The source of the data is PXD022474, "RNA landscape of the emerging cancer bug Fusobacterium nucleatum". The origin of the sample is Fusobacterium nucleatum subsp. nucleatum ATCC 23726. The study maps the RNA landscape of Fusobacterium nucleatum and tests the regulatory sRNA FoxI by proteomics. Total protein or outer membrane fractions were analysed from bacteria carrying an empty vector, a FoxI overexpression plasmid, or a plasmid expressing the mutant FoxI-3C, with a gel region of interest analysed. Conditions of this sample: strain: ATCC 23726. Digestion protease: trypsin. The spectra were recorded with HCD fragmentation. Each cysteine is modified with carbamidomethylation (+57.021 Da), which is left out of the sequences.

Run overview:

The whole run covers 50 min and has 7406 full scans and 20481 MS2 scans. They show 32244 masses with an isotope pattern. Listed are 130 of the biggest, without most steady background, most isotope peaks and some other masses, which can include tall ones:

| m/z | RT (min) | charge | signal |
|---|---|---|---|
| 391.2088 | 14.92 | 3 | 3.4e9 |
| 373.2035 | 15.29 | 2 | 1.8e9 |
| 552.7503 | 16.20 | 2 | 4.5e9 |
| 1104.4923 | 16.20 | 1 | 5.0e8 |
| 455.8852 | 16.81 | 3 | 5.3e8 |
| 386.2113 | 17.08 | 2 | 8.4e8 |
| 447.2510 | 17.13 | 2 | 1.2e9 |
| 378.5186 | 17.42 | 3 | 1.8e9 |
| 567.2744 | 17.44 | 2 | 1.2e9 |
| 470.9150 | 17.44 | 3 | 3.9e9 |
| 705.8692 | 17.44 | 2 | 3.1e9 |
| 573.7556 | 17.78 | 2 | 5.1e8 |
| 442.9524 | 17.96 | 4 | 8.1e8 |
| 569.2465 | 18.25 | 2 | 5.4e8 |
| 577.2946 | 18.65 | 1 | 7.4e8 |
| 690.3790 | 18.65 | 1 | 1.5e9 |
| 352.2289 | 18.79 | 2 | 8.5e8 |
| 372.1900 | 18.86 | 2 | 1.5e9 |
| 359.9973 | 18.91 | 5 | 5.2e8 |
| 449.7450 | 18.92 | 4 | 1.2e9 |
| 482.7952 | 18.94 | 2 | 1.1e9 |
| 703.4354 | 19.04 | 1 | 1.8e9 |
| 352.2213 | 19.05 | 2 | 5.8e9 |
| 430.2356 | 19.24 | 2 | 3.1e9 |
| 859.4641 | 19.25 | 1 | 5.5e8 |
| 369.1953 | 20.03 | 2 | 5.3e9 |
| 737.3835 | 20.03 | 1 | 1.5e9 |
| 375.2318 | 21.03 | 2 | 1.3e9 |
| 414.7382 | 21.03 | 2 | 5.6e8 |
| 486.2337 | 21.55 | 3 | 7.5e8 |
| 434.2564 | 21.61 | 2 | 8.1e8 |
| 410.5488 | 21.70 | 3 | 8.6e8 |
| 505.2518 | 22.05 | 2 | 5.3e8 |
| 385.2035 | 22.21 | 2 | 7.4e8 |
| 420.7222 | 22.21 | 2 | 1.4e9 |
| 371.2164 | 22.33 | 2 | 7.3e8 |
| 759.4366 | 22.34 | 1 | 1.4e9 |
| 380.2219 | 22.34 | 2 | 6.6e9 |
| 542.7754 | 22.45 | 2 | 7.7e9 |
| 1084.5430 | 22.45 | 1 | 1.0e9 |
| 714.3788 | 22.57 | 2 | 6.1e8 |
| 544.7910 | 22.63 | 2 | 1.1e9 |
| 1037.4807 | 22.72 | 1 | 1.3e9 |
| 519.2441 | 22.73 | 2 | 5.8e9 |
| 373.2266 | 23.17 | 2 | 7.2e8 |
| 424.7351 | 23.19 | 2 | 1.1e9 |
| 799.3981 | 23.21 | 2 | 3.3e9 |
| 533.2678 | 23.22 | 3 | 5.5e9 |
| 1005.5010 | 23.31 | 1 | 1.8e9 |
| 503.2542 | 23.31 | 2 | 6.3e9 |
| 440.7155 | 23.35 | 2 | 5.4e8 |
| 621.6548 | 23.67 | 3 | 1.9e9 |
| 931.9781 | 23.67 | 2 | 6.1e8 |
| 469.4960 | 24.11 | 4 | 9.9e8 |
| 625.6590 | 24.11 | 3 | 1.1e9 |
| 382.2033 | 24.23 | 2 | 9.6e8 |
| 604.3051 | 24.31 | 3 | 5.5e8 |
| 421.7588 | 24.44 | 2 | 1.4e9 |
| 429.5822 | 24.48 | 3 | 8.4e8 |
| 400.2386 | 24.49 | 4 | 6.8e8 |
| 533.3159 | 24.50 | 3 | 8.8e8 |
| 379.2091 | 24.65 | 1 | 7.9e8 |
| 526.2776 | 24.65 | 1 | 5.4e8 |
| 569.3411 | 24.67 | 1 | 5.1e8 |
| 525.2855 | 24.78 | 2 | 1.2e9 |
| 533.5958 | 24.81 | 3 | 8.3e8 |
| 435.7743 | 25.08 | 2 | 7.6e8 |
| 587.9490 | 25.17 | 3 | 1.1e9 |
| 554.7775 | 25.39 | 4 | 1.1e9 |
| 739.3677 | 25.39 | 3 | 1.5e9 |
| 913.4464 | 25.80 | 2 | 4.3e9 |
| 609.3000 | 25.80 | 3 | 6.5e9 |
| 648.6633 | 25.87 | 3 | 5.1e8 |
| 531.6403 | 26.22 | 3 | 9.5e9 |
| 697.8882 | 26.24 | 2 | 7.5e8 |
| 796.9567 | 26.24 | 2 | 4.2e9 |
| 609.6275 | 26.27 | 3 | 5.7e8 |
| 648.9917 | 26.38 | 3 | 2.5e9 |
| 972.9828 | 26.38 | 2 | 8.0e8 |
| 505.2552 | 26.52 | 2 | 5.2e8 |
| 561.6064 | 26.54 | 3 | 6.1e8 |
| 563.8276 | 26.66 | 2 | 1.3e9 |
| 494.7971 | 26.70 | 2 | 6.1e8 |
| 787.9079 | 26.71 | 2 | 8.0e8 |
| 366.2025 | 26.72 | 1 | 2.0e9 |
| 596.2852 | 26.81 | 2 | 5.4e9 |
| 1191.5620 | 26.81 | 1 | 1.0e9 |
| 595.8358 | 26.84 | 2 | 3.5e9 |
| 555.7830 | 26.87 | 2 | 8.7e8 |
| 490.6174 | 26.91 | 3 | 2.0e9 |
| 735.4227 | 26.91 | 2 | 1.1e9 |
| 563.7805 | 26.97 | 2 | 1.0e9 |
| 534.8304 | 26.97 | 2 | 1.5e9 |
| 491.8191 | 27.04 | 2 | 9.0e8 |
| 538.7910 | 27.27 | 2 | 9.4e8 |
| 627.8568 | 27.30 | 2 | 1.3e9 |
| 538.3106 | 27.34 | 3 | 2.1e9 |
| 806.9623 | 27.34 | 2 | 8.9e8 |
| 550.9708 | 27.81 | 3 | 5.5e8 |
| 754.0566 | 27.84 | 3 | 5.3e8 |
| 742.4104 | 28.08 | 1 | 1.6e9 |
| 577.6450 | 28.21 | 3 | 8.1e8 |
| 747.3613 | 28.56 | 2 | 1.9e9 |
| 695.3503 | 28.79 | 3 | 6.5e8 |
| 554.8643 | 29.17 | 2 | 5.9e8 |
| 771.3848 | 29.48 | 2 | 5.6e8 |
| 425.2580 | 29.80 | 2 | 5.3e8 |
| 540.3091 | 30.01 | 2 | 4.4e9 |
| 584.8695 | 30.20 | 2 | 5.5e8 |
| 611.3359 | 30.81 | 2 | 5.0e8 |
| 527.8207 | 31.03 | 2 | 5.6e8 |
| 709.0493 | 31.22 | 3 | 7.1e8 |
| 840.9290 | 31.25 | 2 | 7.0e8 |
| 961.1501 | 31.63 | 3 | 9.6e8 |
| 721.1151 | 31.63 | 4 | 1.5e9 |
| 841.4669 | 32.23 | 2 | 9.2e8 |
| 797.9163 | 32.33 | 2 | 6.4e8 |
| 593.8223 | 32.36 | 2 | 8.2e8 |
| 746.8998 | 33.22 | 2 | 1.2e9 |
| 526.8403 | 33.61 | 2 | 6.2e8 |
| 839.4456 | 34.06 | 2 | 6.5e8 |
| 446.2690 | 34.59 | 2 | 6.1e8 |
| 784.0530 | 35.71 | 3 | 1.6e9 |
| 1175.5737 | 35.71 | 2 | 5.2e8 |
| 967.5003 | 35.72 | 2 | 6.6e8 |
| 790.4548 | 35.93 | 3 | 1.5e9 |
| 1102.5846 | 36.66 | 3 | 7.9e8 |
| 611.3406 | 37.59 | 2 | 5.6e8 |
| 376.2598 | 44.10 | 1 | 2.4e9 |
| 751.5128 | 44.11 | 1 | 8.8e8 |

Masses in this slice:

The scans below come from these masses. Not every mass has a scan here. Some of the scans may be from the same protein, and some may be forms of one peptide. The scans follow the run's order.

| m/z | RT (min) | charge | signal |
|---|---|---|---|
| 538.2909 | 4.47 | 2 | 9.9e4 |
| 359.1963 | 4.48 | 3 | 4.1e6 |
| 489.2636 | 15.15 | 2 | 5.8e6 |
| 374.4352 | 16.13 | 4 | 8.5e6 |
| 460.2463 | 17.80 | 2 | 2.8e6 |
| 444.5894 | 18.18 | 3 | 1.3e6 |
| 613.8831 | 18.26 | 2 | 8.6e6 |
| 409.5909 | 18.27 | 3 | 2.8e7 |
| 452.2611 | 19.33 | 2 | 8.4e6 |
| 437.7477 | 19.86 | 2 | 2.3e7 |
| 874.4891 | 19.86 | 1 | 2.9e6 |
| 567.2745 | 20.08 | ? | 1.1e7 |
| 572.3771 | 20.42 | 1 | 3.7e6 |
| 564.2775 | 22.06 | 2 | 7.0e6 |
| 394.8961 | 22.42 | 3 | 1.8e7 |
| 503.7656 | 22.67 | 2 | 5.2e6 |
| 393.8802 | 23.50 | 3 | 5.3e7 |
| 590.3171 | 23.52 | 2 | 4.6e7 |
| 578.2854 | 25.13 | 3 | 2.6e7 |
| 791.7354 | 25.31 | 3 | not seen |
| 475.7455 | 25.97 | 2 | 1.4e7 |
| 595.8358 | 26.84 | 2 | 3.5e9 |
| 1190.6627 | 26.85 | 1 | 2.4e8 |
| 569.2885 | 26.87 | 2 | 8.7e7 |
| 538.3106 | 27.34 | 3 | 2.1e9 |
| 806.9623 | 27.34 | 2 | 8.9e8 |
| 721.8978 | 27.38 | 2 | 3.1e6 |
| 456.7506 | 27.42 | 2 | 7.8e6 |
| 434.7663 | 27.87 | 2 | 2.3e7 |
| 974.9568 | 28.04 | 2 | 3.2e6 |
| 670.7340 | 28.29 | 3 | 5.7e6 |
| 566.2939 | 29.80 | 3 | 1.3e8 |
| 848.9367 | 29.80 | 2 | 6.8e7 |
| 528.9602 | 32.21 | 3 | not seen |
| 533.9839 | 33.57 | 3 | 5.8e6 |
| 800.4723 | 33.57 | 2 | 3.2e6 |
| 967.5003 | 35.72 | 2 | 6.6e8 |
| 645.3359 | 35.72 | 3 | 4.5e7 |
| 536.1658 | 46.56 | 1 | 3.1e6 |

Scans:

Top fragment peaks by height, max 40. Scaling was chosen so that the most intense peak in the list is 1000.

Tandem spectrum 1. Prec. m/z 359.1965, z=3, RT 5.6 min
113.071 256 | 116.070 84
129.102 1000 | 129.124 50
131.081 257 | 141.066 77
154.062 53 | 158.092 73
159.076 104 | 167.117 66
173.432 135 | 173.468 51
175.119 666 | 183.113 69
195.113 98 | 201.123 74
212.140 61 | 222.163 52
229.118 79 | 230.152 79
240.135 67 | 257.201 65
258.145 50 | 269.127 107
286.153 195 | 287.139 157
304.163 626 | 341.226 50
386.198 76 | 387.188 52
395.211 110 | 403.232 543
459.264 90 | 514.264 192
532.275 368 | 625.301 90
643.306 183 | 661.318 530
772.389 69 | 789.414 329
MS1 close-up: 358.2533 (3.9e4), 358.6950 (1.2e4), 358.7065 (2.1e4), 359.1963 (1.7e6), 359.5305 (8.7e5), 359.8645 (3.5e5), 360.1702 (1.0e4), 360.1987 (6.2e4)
Putative peptide: GTKKEEVER
Probability correct: 99%
Protein: Elongation factor Tu (tuf, Q8R603)
Matched peaks: y1 at 175.119, y2 at 304.163, y3 at 403.232, y4 at 532.275, y5 at 661.318, y6 at 789.414, y6^2 at 395.211, b2 at 159.076, y1-NH3 at 158.092, y2-H2O at 286.153, y2-NH3 at 287.139, y4-H2O at 514.264, y5-H2O at 643.306, y6-NH3 at 772.389, b2-H2O at 141.066, a2 at 131.081, internal-EV-CO at 201.123, internal-TK-H2O at 212.140, internal-EV at 229.118, internal-TK at 230.152, internal-KE-H2O at 240.135, internal-KK at 257.201, internal-KE at 258.145, internal-KEE at 387.188

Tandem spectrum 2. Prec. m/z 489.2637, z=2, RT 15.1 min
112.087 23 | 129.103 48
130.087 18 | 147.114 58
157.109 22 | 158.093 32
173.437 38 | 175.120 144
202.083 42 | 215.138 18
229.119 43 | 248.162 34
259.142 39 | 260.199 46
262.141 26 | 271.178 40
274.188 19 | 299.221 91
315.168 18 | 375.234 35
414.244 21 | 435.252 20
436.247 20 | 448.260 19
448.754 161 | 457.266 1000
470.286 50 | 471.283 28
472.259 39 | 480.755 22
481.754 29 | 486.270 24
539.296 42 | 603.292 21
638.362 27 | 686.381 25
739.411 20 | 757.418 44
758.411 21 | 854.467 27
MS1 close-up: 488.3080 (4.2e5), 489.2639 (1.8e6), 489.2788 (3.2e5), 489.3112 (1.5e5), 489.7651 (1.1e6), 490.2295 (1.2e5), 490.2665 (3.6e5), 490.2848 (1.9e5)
Putative peptide: RAVM[+15.9949]EVTR
Probability correct: 90%
Protein: Cell shape-determining protein MreB (ppx, D5RDX3)
Matched peaks: y1 at 175.120, y3 at 375.234, b5 at 603.292, y1-H2O at 157.109, y1-NH3 at 158.093, y2-NH3 at 259.142, y4-H2O at 486.270, y6-CH4SO at 686.381, y7-CH4SO at 757.418, b4-NH3^2 at 229.119, b5-CH4SO at 539.296, b6-CH4SO at 638.362, b7-CH4SO at 739.411, a3 at 299.221, parent-CH4SO^2 at 457.266, parent-NH3^2 at 480.755, R-NH3 immonium at 112.087

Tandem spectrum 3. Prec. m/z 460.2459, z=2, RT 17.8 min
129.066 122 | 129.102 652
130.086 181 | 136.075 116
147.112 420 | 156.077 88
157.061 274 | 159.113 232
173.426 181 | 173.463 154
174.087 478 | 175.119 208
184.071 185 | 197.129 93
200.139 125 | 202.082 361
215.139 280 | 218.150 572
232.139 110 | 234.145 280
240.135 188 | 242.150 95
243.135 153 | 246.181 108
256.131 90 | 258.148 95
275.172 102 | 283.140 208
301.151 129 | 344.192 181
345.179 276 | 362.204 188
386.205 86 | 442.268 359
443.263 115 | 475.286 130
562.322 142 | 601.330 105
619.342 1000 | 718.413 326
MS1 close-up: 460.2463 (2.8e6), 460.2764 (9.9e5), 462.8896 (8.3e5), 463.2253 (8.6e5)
Putative peptide: NSVGSLQSK
Probability correct: 99%
Protein: Autotransporter domain-containing protein (C7Y58_04335, A0ABM6TPN3)
Matched peaks: y1 at 147.112, y2 at 234.145, y3 at 362.204, y4 at 475.286, y5 at 562.322, y6 at 619.342, y7 at 718.413, b2 at 202.082, b3 at 301.151, y1-H2O at 129.102, y1-NH3 at 130.086, y3-H2O at 344.192, y3-NH3 at 345.179, y6-H2O at 601.330, b2-H2O at 184.071, b3-H2O at 283.140, a2 at 174.087, internal-LQ at 242.150, internal-GSLQ at 386.205

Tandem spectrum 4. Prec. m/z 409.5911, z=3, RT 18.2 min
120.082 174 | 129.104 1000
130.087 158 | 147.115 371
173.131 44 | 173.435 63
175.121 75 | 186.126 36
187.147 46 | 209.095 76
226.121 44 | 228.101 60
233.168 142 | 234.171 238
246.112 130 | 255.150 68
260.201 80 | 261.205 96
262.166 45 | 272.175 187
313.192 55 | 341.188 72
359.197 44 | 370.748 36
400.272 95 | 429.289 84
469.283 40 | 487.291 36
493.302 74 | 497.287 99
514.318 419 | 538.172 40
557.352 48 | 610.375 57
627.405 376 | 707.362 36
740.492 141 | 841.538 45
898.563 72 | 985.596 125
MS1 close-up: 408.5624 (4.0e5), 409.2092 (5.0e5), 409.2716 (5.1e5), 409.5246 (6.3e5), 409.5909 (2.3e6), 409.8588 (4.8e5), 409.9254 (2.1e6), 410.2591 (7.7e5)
Putative peptide: IKSGTLLNKPR
Probability correct: 99%
Protein: Cell shape-determining protein MreB (ppx, D5RDX3)
Matched peaks: y1 at 175.121, y2 at 272.175, y3 at 400.272, y4 at 514.318, y5 at 627.405, y6 at 740.492, y6^2 at 370.748, y7 at 841.538, y8 at 898.563, y9 at 985.596, y9^2 at 493.302, y10^2 at 557.352, b5 at 487.291, y2-NH3 at 255.150, y4-NH3 at 497.287, y5-NH3 at 610.375, b5-H2O at 469.283, internal-SGT-H2O at 228.101, internal-SGT at 246.112, internal-SGTL at 359.197

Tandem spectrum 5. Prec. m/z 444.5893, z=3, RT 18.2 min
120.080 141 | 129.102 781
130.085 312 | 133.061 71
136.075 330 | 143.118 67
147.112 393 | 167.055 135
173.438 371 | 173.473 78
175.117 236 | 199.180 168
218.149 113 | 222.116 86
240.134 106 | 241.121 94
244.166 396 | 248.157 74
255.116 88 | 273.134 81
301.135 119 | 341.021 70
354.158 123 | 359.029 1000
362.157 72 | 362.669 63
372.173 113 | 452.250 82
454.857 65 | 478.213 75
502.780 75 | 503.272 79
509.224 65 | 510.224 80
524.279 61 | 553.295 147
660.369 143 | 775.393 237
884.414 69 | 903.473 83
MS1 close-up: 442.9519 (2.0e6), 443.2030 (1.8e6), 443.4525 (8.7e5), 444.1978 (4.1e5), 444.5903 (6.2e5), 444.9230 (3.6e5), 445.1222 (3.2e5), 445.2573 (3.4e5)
Putative peptide: ILTTKDEKIDR
Probability correct: 95%
Protein: Met-10+ like-protein (HMPREF0397_0168, D5RAD3)
Matched peaks: y1 at 175.117, y5 at 660.369, y6 at 775.393, y7 at 903.473, y7^2 at 452.250, y8^2 at 502.780, y9^2 at 553.295, a2 at 199.180

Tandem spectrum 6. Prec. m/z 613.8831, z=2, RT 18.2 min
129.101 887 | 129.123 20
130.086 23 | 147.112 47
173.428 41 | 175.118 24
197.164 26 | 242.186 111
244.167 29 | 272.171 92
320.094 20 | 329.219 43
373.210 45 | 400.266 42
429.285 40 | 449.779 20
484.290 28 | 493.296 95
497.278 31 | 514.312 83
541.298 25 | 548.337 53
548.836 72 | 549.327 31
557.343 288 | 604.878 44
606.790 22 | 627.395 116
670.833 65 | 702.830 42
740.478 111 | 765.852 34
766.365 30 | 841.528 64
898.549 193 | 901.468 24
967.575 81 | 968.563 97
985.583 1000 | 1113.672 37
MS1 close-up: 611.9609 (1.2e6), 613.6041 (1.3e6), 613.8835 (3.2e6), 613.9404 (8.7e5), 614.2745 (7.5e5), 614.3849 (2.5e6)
The same neutral mass as scan 4, at another charge and at about the same time. The peaks in common include that scan's y4, y5, y6, y7, y8, y9, y9^2 and y10^2.
Putative peptide: IKSGTLLNKPR
Probability correct: 99%
Protein: Cell shape-determining protein MreB (ppx, D5RDX3)
Matched peaks: y1 at 175.118, y2 at 272.171, y3 at 400.266, y4 at 514.312, y5 at 627.395, y6 at 740.478, y7 at 841.528, y8 at 898.549, y8^2 at 449.779, y9 at 985.583, y9^2 at 493.296, y10 at 1113.672, y10^2 at 557.343, b2 at 242.186, b3 at 329.219, y4-NH3 at 497.278, y9-H2O at 967.575, y9-NH3 at 968.563, y9-H2O^2 at 484.290, y10-H2O^2 at 548.337, y10-NH3^2 at 548.836, parent-H2O^2 at 604.878

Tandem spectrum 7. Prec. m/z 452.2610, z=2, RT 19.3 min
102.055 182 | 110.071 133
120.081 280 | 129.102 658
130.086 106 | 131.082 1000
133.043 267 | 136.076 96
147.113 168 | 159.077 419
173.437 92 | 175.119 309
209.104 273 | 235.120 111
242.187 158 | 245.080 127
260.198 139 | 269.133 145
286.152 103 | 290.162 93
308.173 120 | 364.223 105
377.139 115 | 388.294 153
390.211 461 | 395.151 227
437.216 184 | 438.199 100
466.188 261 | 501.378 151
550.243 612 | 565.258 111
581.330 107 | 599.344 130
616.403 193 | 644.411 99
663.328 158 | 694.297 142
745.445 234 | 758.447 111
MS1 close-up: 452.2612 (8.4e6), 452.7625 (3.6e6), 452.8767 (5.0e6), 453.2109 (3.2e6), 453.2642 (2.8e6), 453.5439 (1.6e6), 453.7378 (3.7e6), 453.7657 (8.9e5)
Putative peptide: SAEDIKIK
Probability correct: 99%
Protein: Cell shape-determining protein MreB (ppx, D5RDX3)
Matched peaks: y1 at 147.113, y2 at 260.198, y3 at 388.294, y4 at 501.378, y5 at 616.403, y6 at 745.445, b2 at 159.077, y1-H2O at 129.102, y1-NH3 at 130.086, y2-H2O at 242.187, y6-H2O^2 at 364.223, a2 at 131.082, E immonium at 102.055
Probably mixed in: CPHAVELCSQR [z=3] - y1 at 175.119, y3 at 390.211, b3 at 395.151, b4 at 466.188, y4 at 550.243, b5 at 565.258, y5 at 663.328, b6 at 694.297

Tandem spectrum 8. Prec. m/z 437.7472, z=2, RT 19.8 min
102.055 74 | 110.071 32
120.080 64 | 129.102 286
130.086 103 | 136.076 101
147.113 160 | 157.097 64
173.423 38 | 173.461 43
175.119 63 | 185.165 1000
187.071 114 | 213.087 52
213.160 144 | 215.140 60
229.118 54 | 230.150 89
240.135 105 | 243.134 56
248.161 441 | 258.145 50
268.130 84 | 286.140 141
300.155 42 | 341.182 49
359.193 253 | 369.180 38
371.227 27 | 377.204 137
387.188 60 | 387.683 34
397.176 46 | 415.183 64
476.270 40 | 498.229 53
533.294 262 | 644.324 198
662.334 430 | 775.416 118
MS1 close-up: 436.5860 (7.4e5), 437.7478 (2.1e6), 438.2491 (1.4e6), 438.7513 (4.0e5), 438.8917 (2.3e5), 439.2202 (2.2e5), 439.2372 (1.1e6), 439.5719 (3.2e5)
Putative peptide: VIEGVETK
Probability correct: 99%
Protein: Met-10+ like-protein (HMPREF0397_0168, D5RAD3)
Matched peaks: y1 at 147.113, y2 at 248.161, y3 at 377.204, y4 at 476.270, y5 at 533.294, y6 at 662.334, y7 at 775.416, b2 at 213.160, y1-H2O at 129.102, y1-NH3 at 130.086, y2-H2O at 230.150, y3-H2O at 359.193, y5-H2O^2 at 258.145, y6-H2O at 644.324, a2 at 185.165, internal-GV at 157.097, internal-EG at 187.071, internal-IE-CO at 215.140, internal-VE at 229.118, internal-IE at 243.134, internal-EGV-H2O at 268.130, internal-EGV at 286.140, internal-IEG at 300.155, internal-GVET at 387.188, internal-EGVE at 415.183, E immonium at 102.055

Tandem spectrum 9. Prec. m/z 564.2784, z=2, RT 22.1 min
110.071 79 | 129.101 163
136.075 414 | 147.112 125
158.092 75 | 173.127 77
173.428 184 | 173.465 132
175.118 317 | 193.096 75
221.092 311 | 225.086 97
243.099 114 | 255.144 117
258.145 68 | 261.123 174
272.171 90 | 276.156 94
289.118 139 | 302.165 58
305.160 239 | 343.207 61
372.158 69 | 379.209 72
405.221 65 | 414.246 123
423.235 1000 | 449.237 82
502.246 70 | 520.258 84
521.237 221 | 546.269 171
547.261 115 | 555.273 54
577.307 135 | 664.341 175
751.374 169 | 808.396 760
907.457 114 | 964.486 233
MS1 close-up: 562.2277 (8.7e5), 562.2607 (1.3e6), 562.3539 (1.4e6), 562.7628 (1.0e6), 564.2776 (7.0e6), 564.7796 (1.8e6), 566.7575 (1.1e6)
Putative peptide: YGVGSSYAAPR
Probability correct: 99%
Protein: Peptidase S8/S53 domain-containing protein (HMPREF0397_0469, D5RB84)
Matched peaks: y1 at 175.118, y2 at 272.171, y3 at 343.207, y4 at 414.246, y5 at 577.307, y6 at 664.341, y7 at 751.374, y8 at 808.396, y9 at 907.457, y10 at 964.486, b2 at 221.092, y1-NH3 at 158.092, y2-NH3 at 255.144, a2 at 193.096, parent-H2O^2 at 555.273, Y immonium at 136.075

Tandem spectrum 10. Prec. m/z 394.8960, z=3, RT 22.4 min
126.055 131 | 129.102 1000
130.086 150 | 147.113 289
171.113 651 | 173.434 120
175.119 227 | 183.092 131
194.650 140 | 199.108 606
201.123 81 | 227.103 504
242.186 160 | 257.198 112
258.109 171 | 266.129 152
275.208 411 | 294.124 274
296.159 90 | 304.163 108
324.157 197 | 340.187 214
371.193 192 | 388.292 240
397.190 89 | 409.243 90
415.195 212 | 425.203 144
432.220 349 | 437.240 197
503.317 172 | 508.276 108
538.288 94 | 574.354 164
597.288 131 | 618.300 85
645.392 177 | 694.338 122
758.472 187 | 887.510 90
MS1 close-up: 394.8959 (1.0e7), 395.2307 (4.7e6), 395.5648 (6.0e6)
Putative peptide: TPPELAADIKK
Probability correct: 99%
Protein: Cell shape-determining protein MreB (ppx, D5RDX3)
Matched peaks: y1 at 147.113, y2 at 275.208, y3 at 388.292, y3^2 at 194.650, y4 at 503.317, y5 at 574.354, y6 at 645.392, y7 at 758.472, y8 at 887.510, b2 at 199.108, b3 at 296.159, b4 at 425.203, b5 at 538.288, y1-H2O at 129.102, y1-NH3 at 130.086, y2-H2O at 257.198, a2 at 171.113, internal-PE at 227.103, internal-IK at 242.186, internal-AAD at 258.109, internal-PPE at 324.157, internal-PEL at 340.187, internal-LAAD at 371.193, internal-PPEL at 437.240, internal-PPELA at 508.276, internal-PELAAD at 597.288

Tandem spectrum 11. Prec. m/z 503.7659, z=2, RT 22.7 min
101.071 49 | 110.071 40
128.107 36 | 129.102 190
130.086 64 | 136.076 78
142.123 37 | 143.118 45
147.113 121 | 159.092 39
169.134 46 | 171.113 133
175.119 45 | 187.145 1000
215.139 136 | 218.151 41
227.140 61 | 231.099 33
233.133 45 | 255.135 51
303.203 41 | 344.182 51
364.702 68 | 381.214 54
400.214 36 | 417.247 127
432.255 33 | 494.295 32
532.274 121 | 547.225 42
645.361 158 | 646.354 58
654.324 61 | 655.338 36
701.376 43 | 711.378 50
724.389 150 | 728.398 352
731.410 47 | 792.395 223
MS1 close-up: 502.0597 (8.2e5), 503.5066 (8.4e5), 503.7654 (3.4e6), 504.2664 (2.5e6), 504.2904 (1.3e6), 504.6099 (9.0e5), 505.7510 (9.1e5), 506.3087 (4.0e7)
Putative peptide: TIM[+15.9949]IDNGVK
Probability correct: 99%
Protein: Met-10+ like-protein (HMPREF0397_0168, D5RAD3)
Matched peaks: y1 at 147.113, y3 at 303.203, y4 at 417.247, y5 at 532.274, y6 at 645.361, y7 at 792.395, b2 at 215.139, y1-H2O at 129.102, y1-NH3 at 130.086, y7-CH4SO at 728.398, a2 at 187.145

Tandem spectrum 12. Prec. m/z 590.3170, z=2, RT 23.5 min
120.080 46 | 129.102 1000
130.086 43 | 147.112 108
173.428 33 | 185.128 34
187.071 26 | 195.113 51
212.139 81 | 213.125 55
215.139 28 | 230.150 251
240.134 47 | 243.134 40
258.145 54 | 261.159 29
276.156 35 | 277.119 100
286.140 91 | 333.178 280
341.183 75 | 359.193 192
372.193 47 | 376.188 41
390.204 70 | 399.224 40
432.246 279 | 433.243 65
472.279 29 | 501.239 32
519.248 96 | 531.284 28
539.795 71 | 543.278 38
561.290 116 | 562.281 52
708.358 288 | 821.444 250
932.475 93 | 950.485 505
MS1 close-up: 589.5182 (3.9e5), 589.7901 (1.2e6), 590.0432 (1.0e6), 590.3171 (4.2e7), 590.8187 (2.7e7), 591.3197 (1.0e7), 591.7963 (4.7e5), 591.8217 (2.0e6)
Putative peptide: TKEIFEVGEK
Probability correct: 99%
Protein: Cell shape-determining protein MreB (ppx, D5RDX3)
Matched peaks: y1 at 147.112, y2 at 276.156, y3 at 333.178, y4 at 432.246, y5 at 561.290, y6 at 708.358, y7 at 821.444, y8 at 950.485, y9^2 at 539.795, b2 at 230.150, b3 at 359.193, b4 at 472.279, y1-H2O at 129.102, y1-NH3 at 130.086, y2-H2O at 258.145, y5-H2O at 543.278, y8-H2O at 932.475, y9-NH3^2 at 531.284, b2-H2O at 212.139, b2-NH3 at 213.125, b3-H2O at 341.183, internal-GE at 187.071, internal-EI-CO at 215.139, internal-EI at 243.134, internal-IF at 261.159, internal-FE at 277.119, internal-EVG at 286.140, internal-EIF-H2O at 372.193, internal-FEV at 376.188, internal-EIF at 390.204, internal-EIFE at 519.248, F immonium at 120.080

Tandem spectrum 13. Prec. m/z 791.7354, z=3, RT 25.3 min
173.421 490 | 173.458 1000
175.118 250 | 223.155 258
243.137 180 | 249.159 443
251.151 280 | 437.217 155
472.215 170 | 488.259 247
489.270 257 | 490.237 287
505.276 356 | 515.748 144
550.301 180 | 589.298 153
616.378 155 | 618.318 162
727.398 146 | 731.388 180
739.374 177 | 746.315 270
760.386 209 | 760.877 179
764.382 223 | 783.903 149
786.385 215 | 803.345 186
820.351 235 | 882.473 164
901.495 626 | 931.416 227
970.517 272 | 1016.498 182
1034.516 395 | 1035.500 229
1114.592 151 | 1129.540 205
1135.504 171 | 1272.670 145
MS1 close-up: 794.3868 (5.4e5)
Putative peptide: DTREEDGKVAGTNVGLLEGEGVK
Probability correct: 90%
Protein: Peptidase S8/S53 domain-containing protein (HMPREF0397_0469, D5RB84)
Matched peaks: y5 at 489.270, y6 at 618.318, y7 at 731.388, y9 at 901.495, y11 at 1114.592, y13 at 1272.670, b8 at 931.416, b9^2 at 515.748

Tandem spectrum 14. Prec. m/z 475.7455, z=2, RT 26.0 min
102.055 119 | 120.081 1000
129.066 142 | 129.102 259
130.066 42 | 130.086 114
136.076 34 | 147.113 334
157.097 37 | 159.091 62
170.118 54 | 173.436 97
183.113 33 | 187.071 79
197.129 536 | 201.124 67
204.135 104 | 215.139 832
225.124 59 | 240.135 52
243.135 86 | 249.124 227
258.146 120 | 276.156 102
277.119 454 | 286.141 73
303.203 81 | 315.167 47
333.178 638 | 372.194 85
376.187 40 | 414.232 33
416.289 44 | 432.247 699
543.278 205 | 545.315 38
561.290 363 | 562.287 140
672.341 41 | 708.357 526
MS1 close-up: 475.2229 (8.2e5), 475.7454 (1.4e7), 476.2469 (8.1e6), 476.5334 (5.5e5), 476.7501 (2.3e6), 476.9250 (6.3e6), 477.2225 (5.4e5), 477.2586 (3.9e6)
Relative to scan 12, this peptide measures about 229.14 Da lighter. Recurring here: that scan's y1, y2, y3, y4, y5 and y6. Moved by the same mass: that scan's b4 to 243.135 (b2 here).
Putative peptide: EIFEVGEK
Probability correct: 99%
Protein: Cell shape-determining protein MreB (ppx, D5RDX3)
Matched peaks: y1 at 147.113, y2 at 276.156, y3 at 333.178, y4 at 432.247, y5 at 561.290, y6 at 708.357, b2 at 243.135, y1-H2O at 129.102, y1-NH3 at 130.086, y2-H2O at 258.146, y3-H2O at 315.167, y4-H2O at 414.232, y5-H2O at 543.278, b2-H2O at 225.124, b3-H2O at 372.194, a1 at 102.055, a2 at 215.139, internal-VG at 157.097, internal-GE at 187.071, internal-FE-CO at 249.124, internal-FE at 277.119, internal-EVG at 286.141, internal-FEV at 376.187, F immonium at 120.081

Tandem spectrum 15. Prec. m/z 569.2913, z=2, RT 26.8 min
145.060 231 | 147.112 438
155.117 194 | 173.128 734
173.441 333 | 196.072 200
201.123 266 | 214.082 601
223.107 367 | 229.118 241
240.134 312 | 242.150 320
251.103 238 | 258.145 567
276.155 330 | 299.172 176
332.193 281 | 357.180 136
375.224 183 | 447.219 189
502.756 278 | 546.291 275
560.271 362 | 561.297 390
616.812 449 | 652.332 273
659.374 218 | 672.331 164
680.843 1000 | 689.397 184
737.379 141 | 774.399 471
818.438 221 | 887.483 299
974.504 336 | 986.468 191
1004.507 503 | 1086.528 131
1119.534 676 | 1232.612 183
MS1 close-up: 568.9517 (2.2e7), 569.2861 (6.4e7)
Putative peptide: YSIDIVDGQK
Probability correct: 99%
Protein: Met-10+ like-protein (HMPREF0397_0168, D5RAD3)
Matched peaks: y1 at 147.112, y3 at 332.193, y4 at 447.219, y5 at 546.291, y6 at 659.374, y7 at 774.399, y8 at 887.483, y9 at 974.504, b2 at 251.103, y2-NH3 at 258.145, a2 at 223.107

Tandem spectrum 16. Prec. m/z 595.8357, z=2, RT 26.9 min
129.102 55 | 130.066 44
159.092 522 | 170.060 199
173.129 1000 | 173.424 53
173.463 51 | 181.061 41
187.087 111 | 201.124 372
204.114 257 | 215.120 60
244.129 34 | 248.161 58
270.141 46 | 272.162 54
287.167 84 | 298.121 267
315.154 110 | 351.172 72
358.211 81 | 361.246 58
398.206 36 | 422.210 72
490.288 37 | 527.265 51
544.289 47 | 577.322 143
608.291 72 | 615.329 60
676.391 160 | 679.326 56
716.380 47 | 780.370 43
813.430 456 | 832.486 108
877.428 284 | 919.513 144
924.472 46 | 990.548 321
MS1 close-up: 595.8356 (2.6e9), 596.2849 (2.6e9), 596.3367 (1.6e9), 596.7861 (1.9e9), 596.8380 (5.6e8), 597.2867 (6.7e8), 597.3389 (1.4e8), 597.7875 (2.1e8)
Putative peptide: TVASGVVSEITK
Probability correct: 99%
Protein: Elongation factor Tu (tuf, Q8R603)
Matched peaks: y2 at 248.161, y3 at 361.246, y4 at 490.288, y5 at 577.322, y6 at 676.391, y8 at 832.486, y9 at 919.513, y10 at 990.548, b2 at 201.124, b3 at 272.162, y1-H2O at 129.102, b5-H2O at 398.206, a2 at 173.129, internal-SGV at 244.129
Probably mixed in: WQPTAWAGM[+15.9949]K [z=2] - y3 at 351.172, y4 at 422.210, y5 at 608.291, y6 at 679.326, y7 at 780.370, y8 at 877.428

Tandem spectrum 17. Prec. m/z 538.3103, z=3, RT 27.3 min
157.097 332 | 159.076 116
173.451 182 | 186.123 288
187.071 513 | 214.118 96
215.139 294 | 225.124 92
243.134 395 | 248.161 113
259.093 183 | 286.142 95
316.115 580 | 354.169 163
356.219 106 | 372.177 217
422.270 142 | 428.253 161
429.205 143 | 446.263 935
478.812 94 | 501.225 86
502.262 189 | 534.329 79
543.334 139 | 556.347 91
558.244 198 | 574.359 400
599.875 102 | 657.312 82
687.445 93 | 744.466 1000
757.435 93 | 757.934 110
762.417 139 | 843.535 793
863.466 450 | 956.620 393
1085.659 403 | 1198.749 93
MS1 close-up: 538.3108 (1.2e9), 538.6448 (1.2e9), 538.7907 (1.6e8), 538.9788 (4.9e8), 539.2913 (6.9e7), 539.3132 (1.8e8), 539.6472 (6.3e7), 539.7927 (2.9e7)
Putative peptide: VGEEIEIVGIKPTTK
Probability correct: 99%
Protein: Elongation factor Tu (tuf, Q8R603)
Matched peaks: y2 at 248.161, y4 at 446.263, y5 at 574.359, y6 at 687.445, y7 at 744.466, y8 at 843.535, y8^2 at 422.270, y9 at 956.620, y9^2 at 478.812, y10 at 1085.659, y10^2 at 543.334, y11 at 1198.749, y11^2 at 599.875, y14^2 at 757.435, b2 at 157.097, b3 at 286.142, b6 at 657.312, y4-H2O at 428.253, y5-H2O at 556.347, y10-H2O^2 at 534.329, internal-GE-CO at 159.076, internal-GE at 187.071, internal-EI-CO at 215.139, internal-EI-H2O at 225.124, internal-EI at 243.134, internal-EE at 259.093, internal-GEE at 316.115, internal-EEI-H2O at 354.169, internal-IEI at 356.219, internal-EEI at 372.177, internal-EEIE at 501.225, y14^2 13C at 757.934

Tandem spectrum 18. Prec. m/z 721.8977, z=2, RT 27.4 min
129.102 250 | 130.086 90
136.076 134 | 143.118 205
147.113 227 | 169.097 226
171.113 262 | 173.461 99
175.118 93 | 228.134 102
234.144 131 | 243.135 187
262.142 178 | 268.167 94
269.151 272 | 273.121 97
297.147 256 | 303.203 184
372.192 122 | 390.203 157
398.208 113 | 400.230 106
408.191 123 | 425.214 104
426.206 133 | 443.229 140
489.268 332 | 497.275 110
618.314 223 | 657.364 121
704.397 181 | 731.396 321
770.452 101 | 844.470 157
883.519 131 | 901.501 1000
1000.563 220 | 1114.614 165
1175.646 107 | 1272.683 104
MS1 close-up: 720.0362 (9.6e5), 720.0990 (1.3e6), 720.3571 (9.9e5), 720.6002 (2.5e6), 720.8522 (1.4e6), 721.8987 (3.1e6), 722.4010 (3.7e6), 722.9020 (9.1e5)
Compared with scan 13, the neutral mass is about 930.40 Da lighter. Recurring here: that scan's y5, y6, y7, y9, y11 and y13.
Putative peptide: VAGTNVGLLEGEGVK
Probability correct: 99%
Protein: Peptidase S8/S53 domain-containing protein (HMPREF0397_0469, D5RB84)
Matched peaks: y1 at 147.113, y3 at 303.203, y5 at 489.268, y6 at 618.314, y7 at 731.396, y8 at 844.470, y9 at 901.501, y10 at 1000.563, y11 at 1114.614, y13 at 1272.683, b2 at 171.113, b3 at 228.134, b5 at 443.229, y1-H2O at 129.102, y1-NH3 at 130.086, b5-H2O at 425.214, b5-NH3 at 426.206, a2 at 143.118, internal-LE at 243.135, internal-GTN at 273.121

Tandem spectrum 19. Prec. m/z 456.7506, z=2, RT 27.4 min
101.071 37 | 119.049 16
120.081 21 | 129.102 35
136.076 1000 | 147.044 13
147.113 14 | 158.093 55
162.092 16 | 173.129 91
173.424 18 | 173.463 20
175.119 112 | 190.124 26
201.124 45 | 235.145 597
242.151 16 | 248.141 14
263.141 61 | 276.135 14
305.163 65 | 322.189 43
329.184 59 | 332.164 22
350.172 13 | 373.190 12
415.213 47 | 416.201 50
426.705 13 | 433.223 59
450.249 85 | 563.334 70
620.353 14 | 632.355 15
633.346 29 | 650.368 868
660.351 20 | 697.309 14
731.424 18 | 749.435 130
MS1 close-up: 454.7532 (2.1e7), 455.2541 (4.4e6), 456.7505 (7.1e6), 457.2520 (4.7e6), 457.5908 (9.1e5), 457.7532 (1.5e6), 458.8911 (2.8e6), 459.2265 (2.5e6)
Putative peptide: YVSIQFR
Probability correct: 99%
Protein: Met-10+ like-protein (HMPREF0397_0168, D5RAD3)
Matched peaks: y1 at 175.119, y2 at 322.189, y3 at 450.249, y4 at 563.334, y5 at 650.368, y6 at 749.435, b2 at 263.141, b3 at 350.172, y1-NH3 at 158.093, y2-NH3 at 305.163, y3-NH3 at 433.223, y5-H2O at 632.355, y5-NH3 at 633.346, y6-H2O at 731.424, b3-H2O at 332.164, a2 at 235.145, internal-SI-CO at 173.129, internal-SI at 201.124, internal-IQ at 242.151, internal-QF-CO at 248.141, internal-QF at 276.135, internal-SIQ at 329.184, Q immonium at 101.071, F immonium at 120.081, Y immonium at 136.076

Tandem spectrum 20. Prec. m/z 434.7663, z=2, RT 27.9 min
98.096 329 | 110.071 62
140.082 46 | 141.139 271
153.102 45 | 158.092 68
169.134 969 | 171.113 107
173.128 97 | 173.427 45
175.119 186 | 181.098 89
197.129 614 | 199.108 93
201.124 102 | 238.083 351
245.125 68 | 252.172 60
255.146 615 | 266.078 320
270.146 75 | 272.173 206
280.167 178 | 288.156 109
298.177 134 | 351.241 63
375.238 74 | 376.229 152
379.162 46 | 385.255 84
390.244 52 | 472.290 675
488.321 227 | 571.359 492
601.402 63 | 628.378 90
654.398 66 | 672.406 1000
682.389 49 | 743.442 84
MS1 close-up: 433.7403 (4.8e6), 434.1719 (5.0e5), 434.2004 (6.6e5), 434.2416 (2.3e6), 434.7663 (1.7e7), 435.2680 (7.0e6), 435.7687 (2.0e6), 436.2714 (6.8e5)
Putative peptide: unassigned

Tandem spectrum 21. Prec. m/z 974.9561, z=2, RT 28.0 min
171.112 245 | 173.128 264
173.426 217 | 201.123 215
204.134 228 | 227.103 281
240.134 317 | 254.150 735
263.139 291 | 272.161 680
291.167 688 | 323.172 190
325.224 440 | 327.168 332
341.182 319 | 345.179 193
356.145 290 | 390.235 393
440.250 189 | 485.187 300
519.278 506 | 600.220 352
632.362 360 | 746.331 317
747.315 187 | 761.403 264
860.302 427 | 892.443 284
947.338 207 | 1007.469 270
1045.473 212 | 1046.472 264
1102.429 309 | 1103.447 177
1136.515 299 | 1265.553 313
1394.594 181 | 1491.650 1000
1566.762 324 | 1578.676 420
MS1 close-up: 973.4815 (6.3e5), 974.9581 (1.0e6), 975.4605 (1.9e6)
Putative peptide: IGTVSPEEEDMEIEVSGK
Probability correct: 99%
Protein: Cell shape-determining protein MreB (ppx, D5RDX3)
Matched peaks: y2 at 204.134, y3 at 291.167, y4 at 390.235, y5 at 519.278, y6 at 632.362, y7 at 761.403, y8 at 892.443, y9 at 1007.469, y10 at 1136.515, y11 at 1265.553, y12 at 1394.594, y13 at 1491.650, y13^2 at 746.331, y14 at 1578.676, b2 at 171.112, b3 at 272.161, b3-H2O at 254.150, b5-H2O at 440.250, internal-TV-CO at 173.128, internal-TV at 201.123, internal-PE at 227.103, internal-GTVS at 345.179, internal-PEE at 356.145, internal-PEEE at 485.187

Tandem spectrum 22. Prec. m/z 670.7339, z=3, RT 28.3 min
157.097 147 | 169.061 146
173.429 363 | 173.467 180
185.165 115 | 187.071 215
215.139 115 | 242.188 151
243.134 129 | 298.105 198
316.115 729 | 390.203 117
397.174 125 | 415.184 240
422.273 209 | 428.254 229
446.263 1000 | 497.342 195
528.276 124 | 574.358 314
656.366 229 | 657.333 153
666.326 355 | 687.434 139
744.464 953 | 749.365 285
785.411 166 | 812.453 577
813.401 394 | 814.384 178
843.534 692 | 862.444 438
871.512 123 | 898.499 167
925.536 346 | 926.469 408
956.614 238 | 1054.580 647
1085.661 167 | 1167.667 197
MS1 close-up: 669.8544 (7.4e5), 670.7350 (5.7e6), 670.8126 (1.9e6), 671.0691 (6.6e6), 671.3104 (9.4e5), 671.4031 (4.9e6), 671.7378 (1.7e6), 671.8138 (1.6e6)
Compared with scan 17, the neutral mass is about 397.27 Da heavier. Recurring here: that scan's y4, y5, y6, y7, y8, y8^2, y9 and y10. Moved by the same mass: scan 17's b6 to 1054.580 (b10 here).
Putative peptide: GVIKVGEEIEIVGIKPTTK
Probability correct: 99%
Protein: Elongation factor Tu (tuf, Q8R603)
Matched peaks: y4 at 446.263, y5 at 574.358, y6 at 687.434, y7 at 744.464, y8 at 843.534, y8^2 at 422.273, y9 at 956.614, y10 at 1085.661, b2 at 157.097, b5 at 497.342, b8 at 812.453, b9 at 925.536, b10 at 1054.580, b11 at 1167.667, y4-H2O at 428.254, a3 at 242.188, internal-GE-H2O at 169.061, internal-GE at 187.071, internal-EI-CO at 215.139, internal-EI at 243.134, internal-GEE-H2O at 298.105, internal-GEE at 316.115, internal-VGEE at 415.184

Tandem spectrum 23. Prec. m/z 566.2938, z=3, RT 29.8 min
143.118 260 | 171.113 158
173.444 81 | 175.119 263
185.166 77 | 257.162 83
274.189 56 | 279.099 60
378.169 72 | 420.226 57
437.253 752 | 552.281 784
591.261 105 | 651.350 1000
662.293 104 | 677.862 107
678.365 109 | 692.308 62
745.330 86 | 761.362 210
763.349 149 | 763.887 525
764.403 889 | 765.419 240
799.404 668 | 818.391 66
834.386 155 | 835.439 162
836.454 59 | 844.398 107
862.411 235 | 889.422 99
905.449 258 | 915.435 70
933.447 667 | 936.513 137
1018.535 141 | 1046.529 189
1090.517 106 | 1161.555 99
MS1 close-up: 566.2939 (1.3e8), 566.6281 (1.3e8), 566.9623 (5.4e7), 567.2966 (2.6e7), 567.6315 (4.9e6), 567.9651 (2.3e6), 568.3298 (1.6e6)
Putative peptide: VAGDRFDTAIVDYVR
Probability correct: 99%
Protein: Cell shape-determining protein MreB (ppx, D5RDX3)
Matched peaks: y1 at 175.119, y2 at 274.189, y3 at 437.253, y4 at 552.281, y5 at 651.350, y8 at 936.513, y11^2 at 677.862, y13^2 at 763.887, y14^2 at 799.404, b2 at 171.113, b7 at 761.362, b8 at 862.411, b9 at 933.447, b10 at 1046.529, y2-NH3 at 257.162, y3-NH3 at 420.226, b8-H2O at 844.398, b9-H2O at 915.435, a2 at 143.118, a9 at 905.449, a10 at 1018.535, internal-DY at 279.099, internal-VDY at 378.169, y11^2 13C at 678.365

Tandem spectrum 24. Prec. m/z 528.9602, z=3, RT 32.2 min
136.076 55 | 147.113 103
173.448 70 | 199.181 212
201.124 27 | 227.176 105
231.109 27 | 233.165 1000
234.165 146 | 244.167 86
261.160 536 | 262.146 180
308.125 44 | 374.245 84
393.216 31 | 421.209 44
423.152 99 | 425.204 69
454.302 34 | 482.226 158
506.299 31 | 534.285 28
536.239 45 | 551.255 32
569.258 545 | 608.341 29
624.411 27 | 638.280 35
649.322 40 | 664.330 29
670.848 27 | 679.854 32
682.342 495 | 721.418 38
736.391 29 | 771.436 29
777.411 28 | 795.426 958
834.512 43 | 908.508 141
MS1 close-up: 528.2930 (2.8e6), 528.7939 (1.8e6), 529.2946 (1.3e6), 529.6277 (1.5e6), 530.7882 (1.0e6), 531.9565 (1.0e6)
Putative peptide: ILEEEHLINFLSK
Probability correct: 90%
Protein: Nicotinate phosphoribosyltransferase (pncB, D5RBZ8)
Matched peaks: y1 at 147.113, y5 at 608.341, y6 at 721.418, y7 at 834.512, y11^2 at 679.854, y12^2 at 736.391, b2 at 227.176, y11-H2O^2 at 670.848, a2 at 199.181

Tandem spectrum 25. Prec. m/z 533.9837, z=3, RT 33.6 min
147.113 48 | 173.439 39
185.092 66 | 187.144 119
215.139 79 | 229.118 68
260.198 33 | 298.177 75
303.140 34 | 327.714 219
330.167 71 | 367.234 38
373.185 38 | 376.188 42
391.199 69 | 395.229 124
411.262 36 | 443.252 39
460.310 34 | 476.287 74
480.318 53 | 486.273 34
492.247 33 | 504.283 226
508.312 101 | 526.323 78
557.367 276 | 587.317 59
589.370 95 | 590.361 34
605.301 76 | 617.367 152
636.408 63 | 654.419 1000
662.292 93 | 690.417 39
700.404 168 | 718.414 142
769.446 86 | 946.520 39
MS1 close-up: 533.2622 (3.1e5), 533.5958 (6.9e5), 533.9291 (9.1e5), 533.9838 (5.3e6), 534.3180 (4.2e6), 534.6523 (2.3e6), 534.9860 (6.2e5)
Putative peptide: KFDIITLDPPSLIK
Probability correct: 99%
Protein: Met-10+ like-protein (HMPREF0397_0168, D5RAD3)
Matched peaks: y1 at 147.113, y2 at 260.198, y3^2 at 187.144, y4 at 460.310, y5 at 557.367, y6 at 654.419, y6^2 at 327.714, y7 at 769.446, b3 at 391.199, b4 at 504.283, b5 at 617.367, b6 at 718.414, b8 at 946.520, y6-H2O at 636.408, b3-H2O at 373.185, b4-H2O at 486.273, b6-H2O at 700.404, a4 at 476.287, a5 at 589.370, a6 at 690.417, internal-PS at 185.092, internal-IT at 215.139, internal-DI at 229.118, internal-PSL at 298.177, internal-TLD at 330.167, internal-FDI at 376.188, internal-PPSL at 395.229, internal-PSLI at 411.262, internal-DIIT at 443.252, internal-PPSLI at 508.312

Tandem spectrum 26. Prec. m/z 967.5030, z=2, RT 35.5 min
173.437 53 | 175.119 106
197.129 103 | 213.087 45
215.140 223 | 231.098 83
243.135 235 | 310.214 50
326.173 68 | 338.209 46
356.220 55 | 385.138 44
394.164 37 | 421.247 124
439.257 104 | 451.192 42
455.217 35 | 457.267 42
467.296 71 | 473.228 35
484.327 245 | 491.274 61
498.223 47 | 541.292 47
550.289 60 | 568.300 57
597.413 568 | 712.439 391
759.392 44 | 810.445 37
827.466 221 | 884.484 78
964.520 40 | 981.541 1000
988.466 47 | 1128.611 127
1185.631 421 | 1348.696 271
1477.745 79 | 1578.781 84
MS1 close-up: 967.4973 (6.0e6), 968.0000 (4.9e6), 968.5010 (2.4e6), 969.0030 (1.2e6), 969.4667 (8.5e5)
Putative peptide: ELLTEYGFPGDDIPVIR
Probability correct: 99%
Protein: Elongation factor Tu (tuf, Q8R603)
Matched peaks: y1 at 175.119, y4 at 484.327, y5 at 597.413, y6 at 712.439, y7 at 827.466, y8 at 884.484, y9 at 981.541, y9^2 at 491.274, y10 at 1128.611, y11 at 1185.631, y12 at 1348.696, y13 at 1477.745, y14 at 1578.781, b2 at 243.135, b3 at 356.220, b4 at 457.267, y4-NH3 at 467.296, y7-NH3 at 810.445, y9-NH3 at 964.520, b3-H2O at 338.209, b4-H2O at 439.257, b5-H2O at 568.300, a2 at 215.140, internal-PV at 197.129, internal-TE-H2O at 213.087, internal-TE at 231.098, internal-IPV at 310.214, internal-DIP at 326.173, internal-PGDD at 385.138, internal-TEY at 394.164, internal-PGDDI at 498.223

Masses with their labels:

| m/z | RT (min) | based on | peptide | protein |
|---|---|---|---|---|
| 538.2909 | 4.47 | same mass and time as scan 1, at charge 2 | GTKKEEVER | tuf |
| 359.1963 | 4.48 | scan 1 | GTKKEEVER | tuf |
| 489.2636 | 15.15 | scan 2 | RAVM[+15.9949]EVTR | ppx |
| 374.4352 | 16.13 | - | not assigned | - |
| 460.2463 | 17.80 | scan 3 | NSVGSLQSK | Autotransporter domain-containing protein (A0ABM6TPN3) |
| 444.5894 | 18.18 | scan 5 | ILTTKDEKIDR | Met-10+ like-protein (D5RAD3) |
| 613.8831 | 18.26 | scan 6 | IKSGTLLNKPR | ppx |
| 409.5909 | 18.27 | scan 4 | IKSGTLLNKPR | ppx |
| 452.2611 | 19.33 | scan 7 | SAEDIKIK | ppx |
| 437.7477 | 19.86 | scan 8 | VIEGVETK | Met-10+ like-protein (D5RAD3) |
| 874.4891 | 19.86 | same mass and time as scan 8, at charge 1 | VIEGVETK | Met-10+ like-protein (D5RAD3) |
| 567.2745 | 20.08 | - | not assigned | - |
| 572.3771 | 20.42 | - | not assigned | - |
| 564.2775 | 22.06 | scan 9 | YGVGSSYAAPR | Peptidase S8/S53 domain-containing protein (D5RB84) |
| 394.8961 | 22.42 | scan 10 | TPPELAADIKK | ppx |
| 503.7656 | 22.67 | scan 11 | TIM[+15.9949]IDNGVK | Met-10+ like-protein (D5RAD3) |
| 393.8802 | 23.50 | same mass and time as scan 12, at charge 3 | TKEIFEVGEK | ppx |
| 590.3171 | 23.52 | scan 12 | TKEIFEVGEK | ppx |
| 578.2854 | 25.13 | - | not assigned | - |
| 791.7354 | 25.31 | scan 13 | DTREEDGKVAGTNVGLLEGEGVK | Peptidase S8/S53 domain-containing protein (D5RB84) |
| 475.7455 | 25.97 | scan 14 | EIFEVGEK | ppx |
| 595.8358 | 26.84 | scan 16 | TVASGVVSEITK | tuf |
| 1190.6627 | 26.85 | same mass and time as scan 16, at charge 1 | TVASGVVSEITK | tuf |
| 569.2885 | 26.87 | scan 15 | YSIDIVDGQK | Met-10+ like-protein (D5RAD3) |
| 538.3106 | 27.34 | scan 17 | VGEEIEIVGIKPTTK | tuf |
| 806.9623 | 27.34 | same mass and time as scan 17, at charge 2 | VGEEIEIVGIKPTTK | tuf |
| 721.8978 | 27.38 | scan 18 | VAGTNVGLLEGEGVK | Peptidase S8/S53 domain-containing protein (D5RB84) |
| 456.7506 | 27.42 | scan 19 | YVSIQFR | Met-10+ like-protein (D5RAD3) |
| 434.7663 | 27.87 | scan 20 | not assigned | - |
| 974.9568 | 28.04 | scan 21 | IGTVSPEEEDMEIEVSGK | ppx |
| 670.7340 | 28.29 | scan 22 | GVIKVGEEIEIVGIKPTTK | tuf |
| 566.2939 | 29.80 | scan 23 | VAGDRFDTAIVDYVR | ppx |
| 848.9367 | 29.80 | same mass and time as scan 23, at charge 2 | VAGDRFDTAIVDYVR | ppx |
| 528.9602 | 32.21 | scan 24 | ILEEEHLINFLSK | pncB |
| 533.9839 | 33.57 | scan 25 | KFDIITLDPPSLIK | Met-10+ like-protein (D5RAD3) |
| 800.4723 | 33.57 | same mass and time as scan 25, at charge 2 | KFDIITLDPPSLIK | Met-10+ like-protein (D5RAD3) |
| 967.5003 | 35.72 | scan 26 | ELLTEYGFPGDDIPVIR | tuf |
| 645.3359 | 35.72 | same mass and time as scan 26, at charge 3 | ELLTEYGFPGDDIPVIR | tuf |
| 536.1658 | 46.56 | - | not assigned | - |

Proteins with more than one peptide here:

- Scans 1, 16, 17, 22 and 26: 5 peptides of Elongation factor Tu (tuf, Q8R603). These scans cover residues 156-172, 235-253, 281-289 and 383-394 of its 394 residues.
- Scans 2, 4, 6, 7, 10, 12, 14, 21 and 23: 8 peptides of Cell shape-determining protein MreB (ppx, D5RDX3). These scans cover residues 54-63, 103-113, 128-135, 193-207, 218-243 and 282-292 of its 354 residues.
- Scans 5, 8, 11, 15, 19 and 25: 6 peptides of Met-10+ like-protein (HMPREF0397_0168, D5RAD3). These scans cover residues 64-74, 119-125, 159-166, 178-196 and 288-301 of its 393 residues.
- Scans 9, 13 and 18: 3 peptides of Peptidase S8/S53 domain-containing protein (HMPREF0397_0469, D5RB84). These scans cover residues 126-148 and 420-430 of its 700 residues.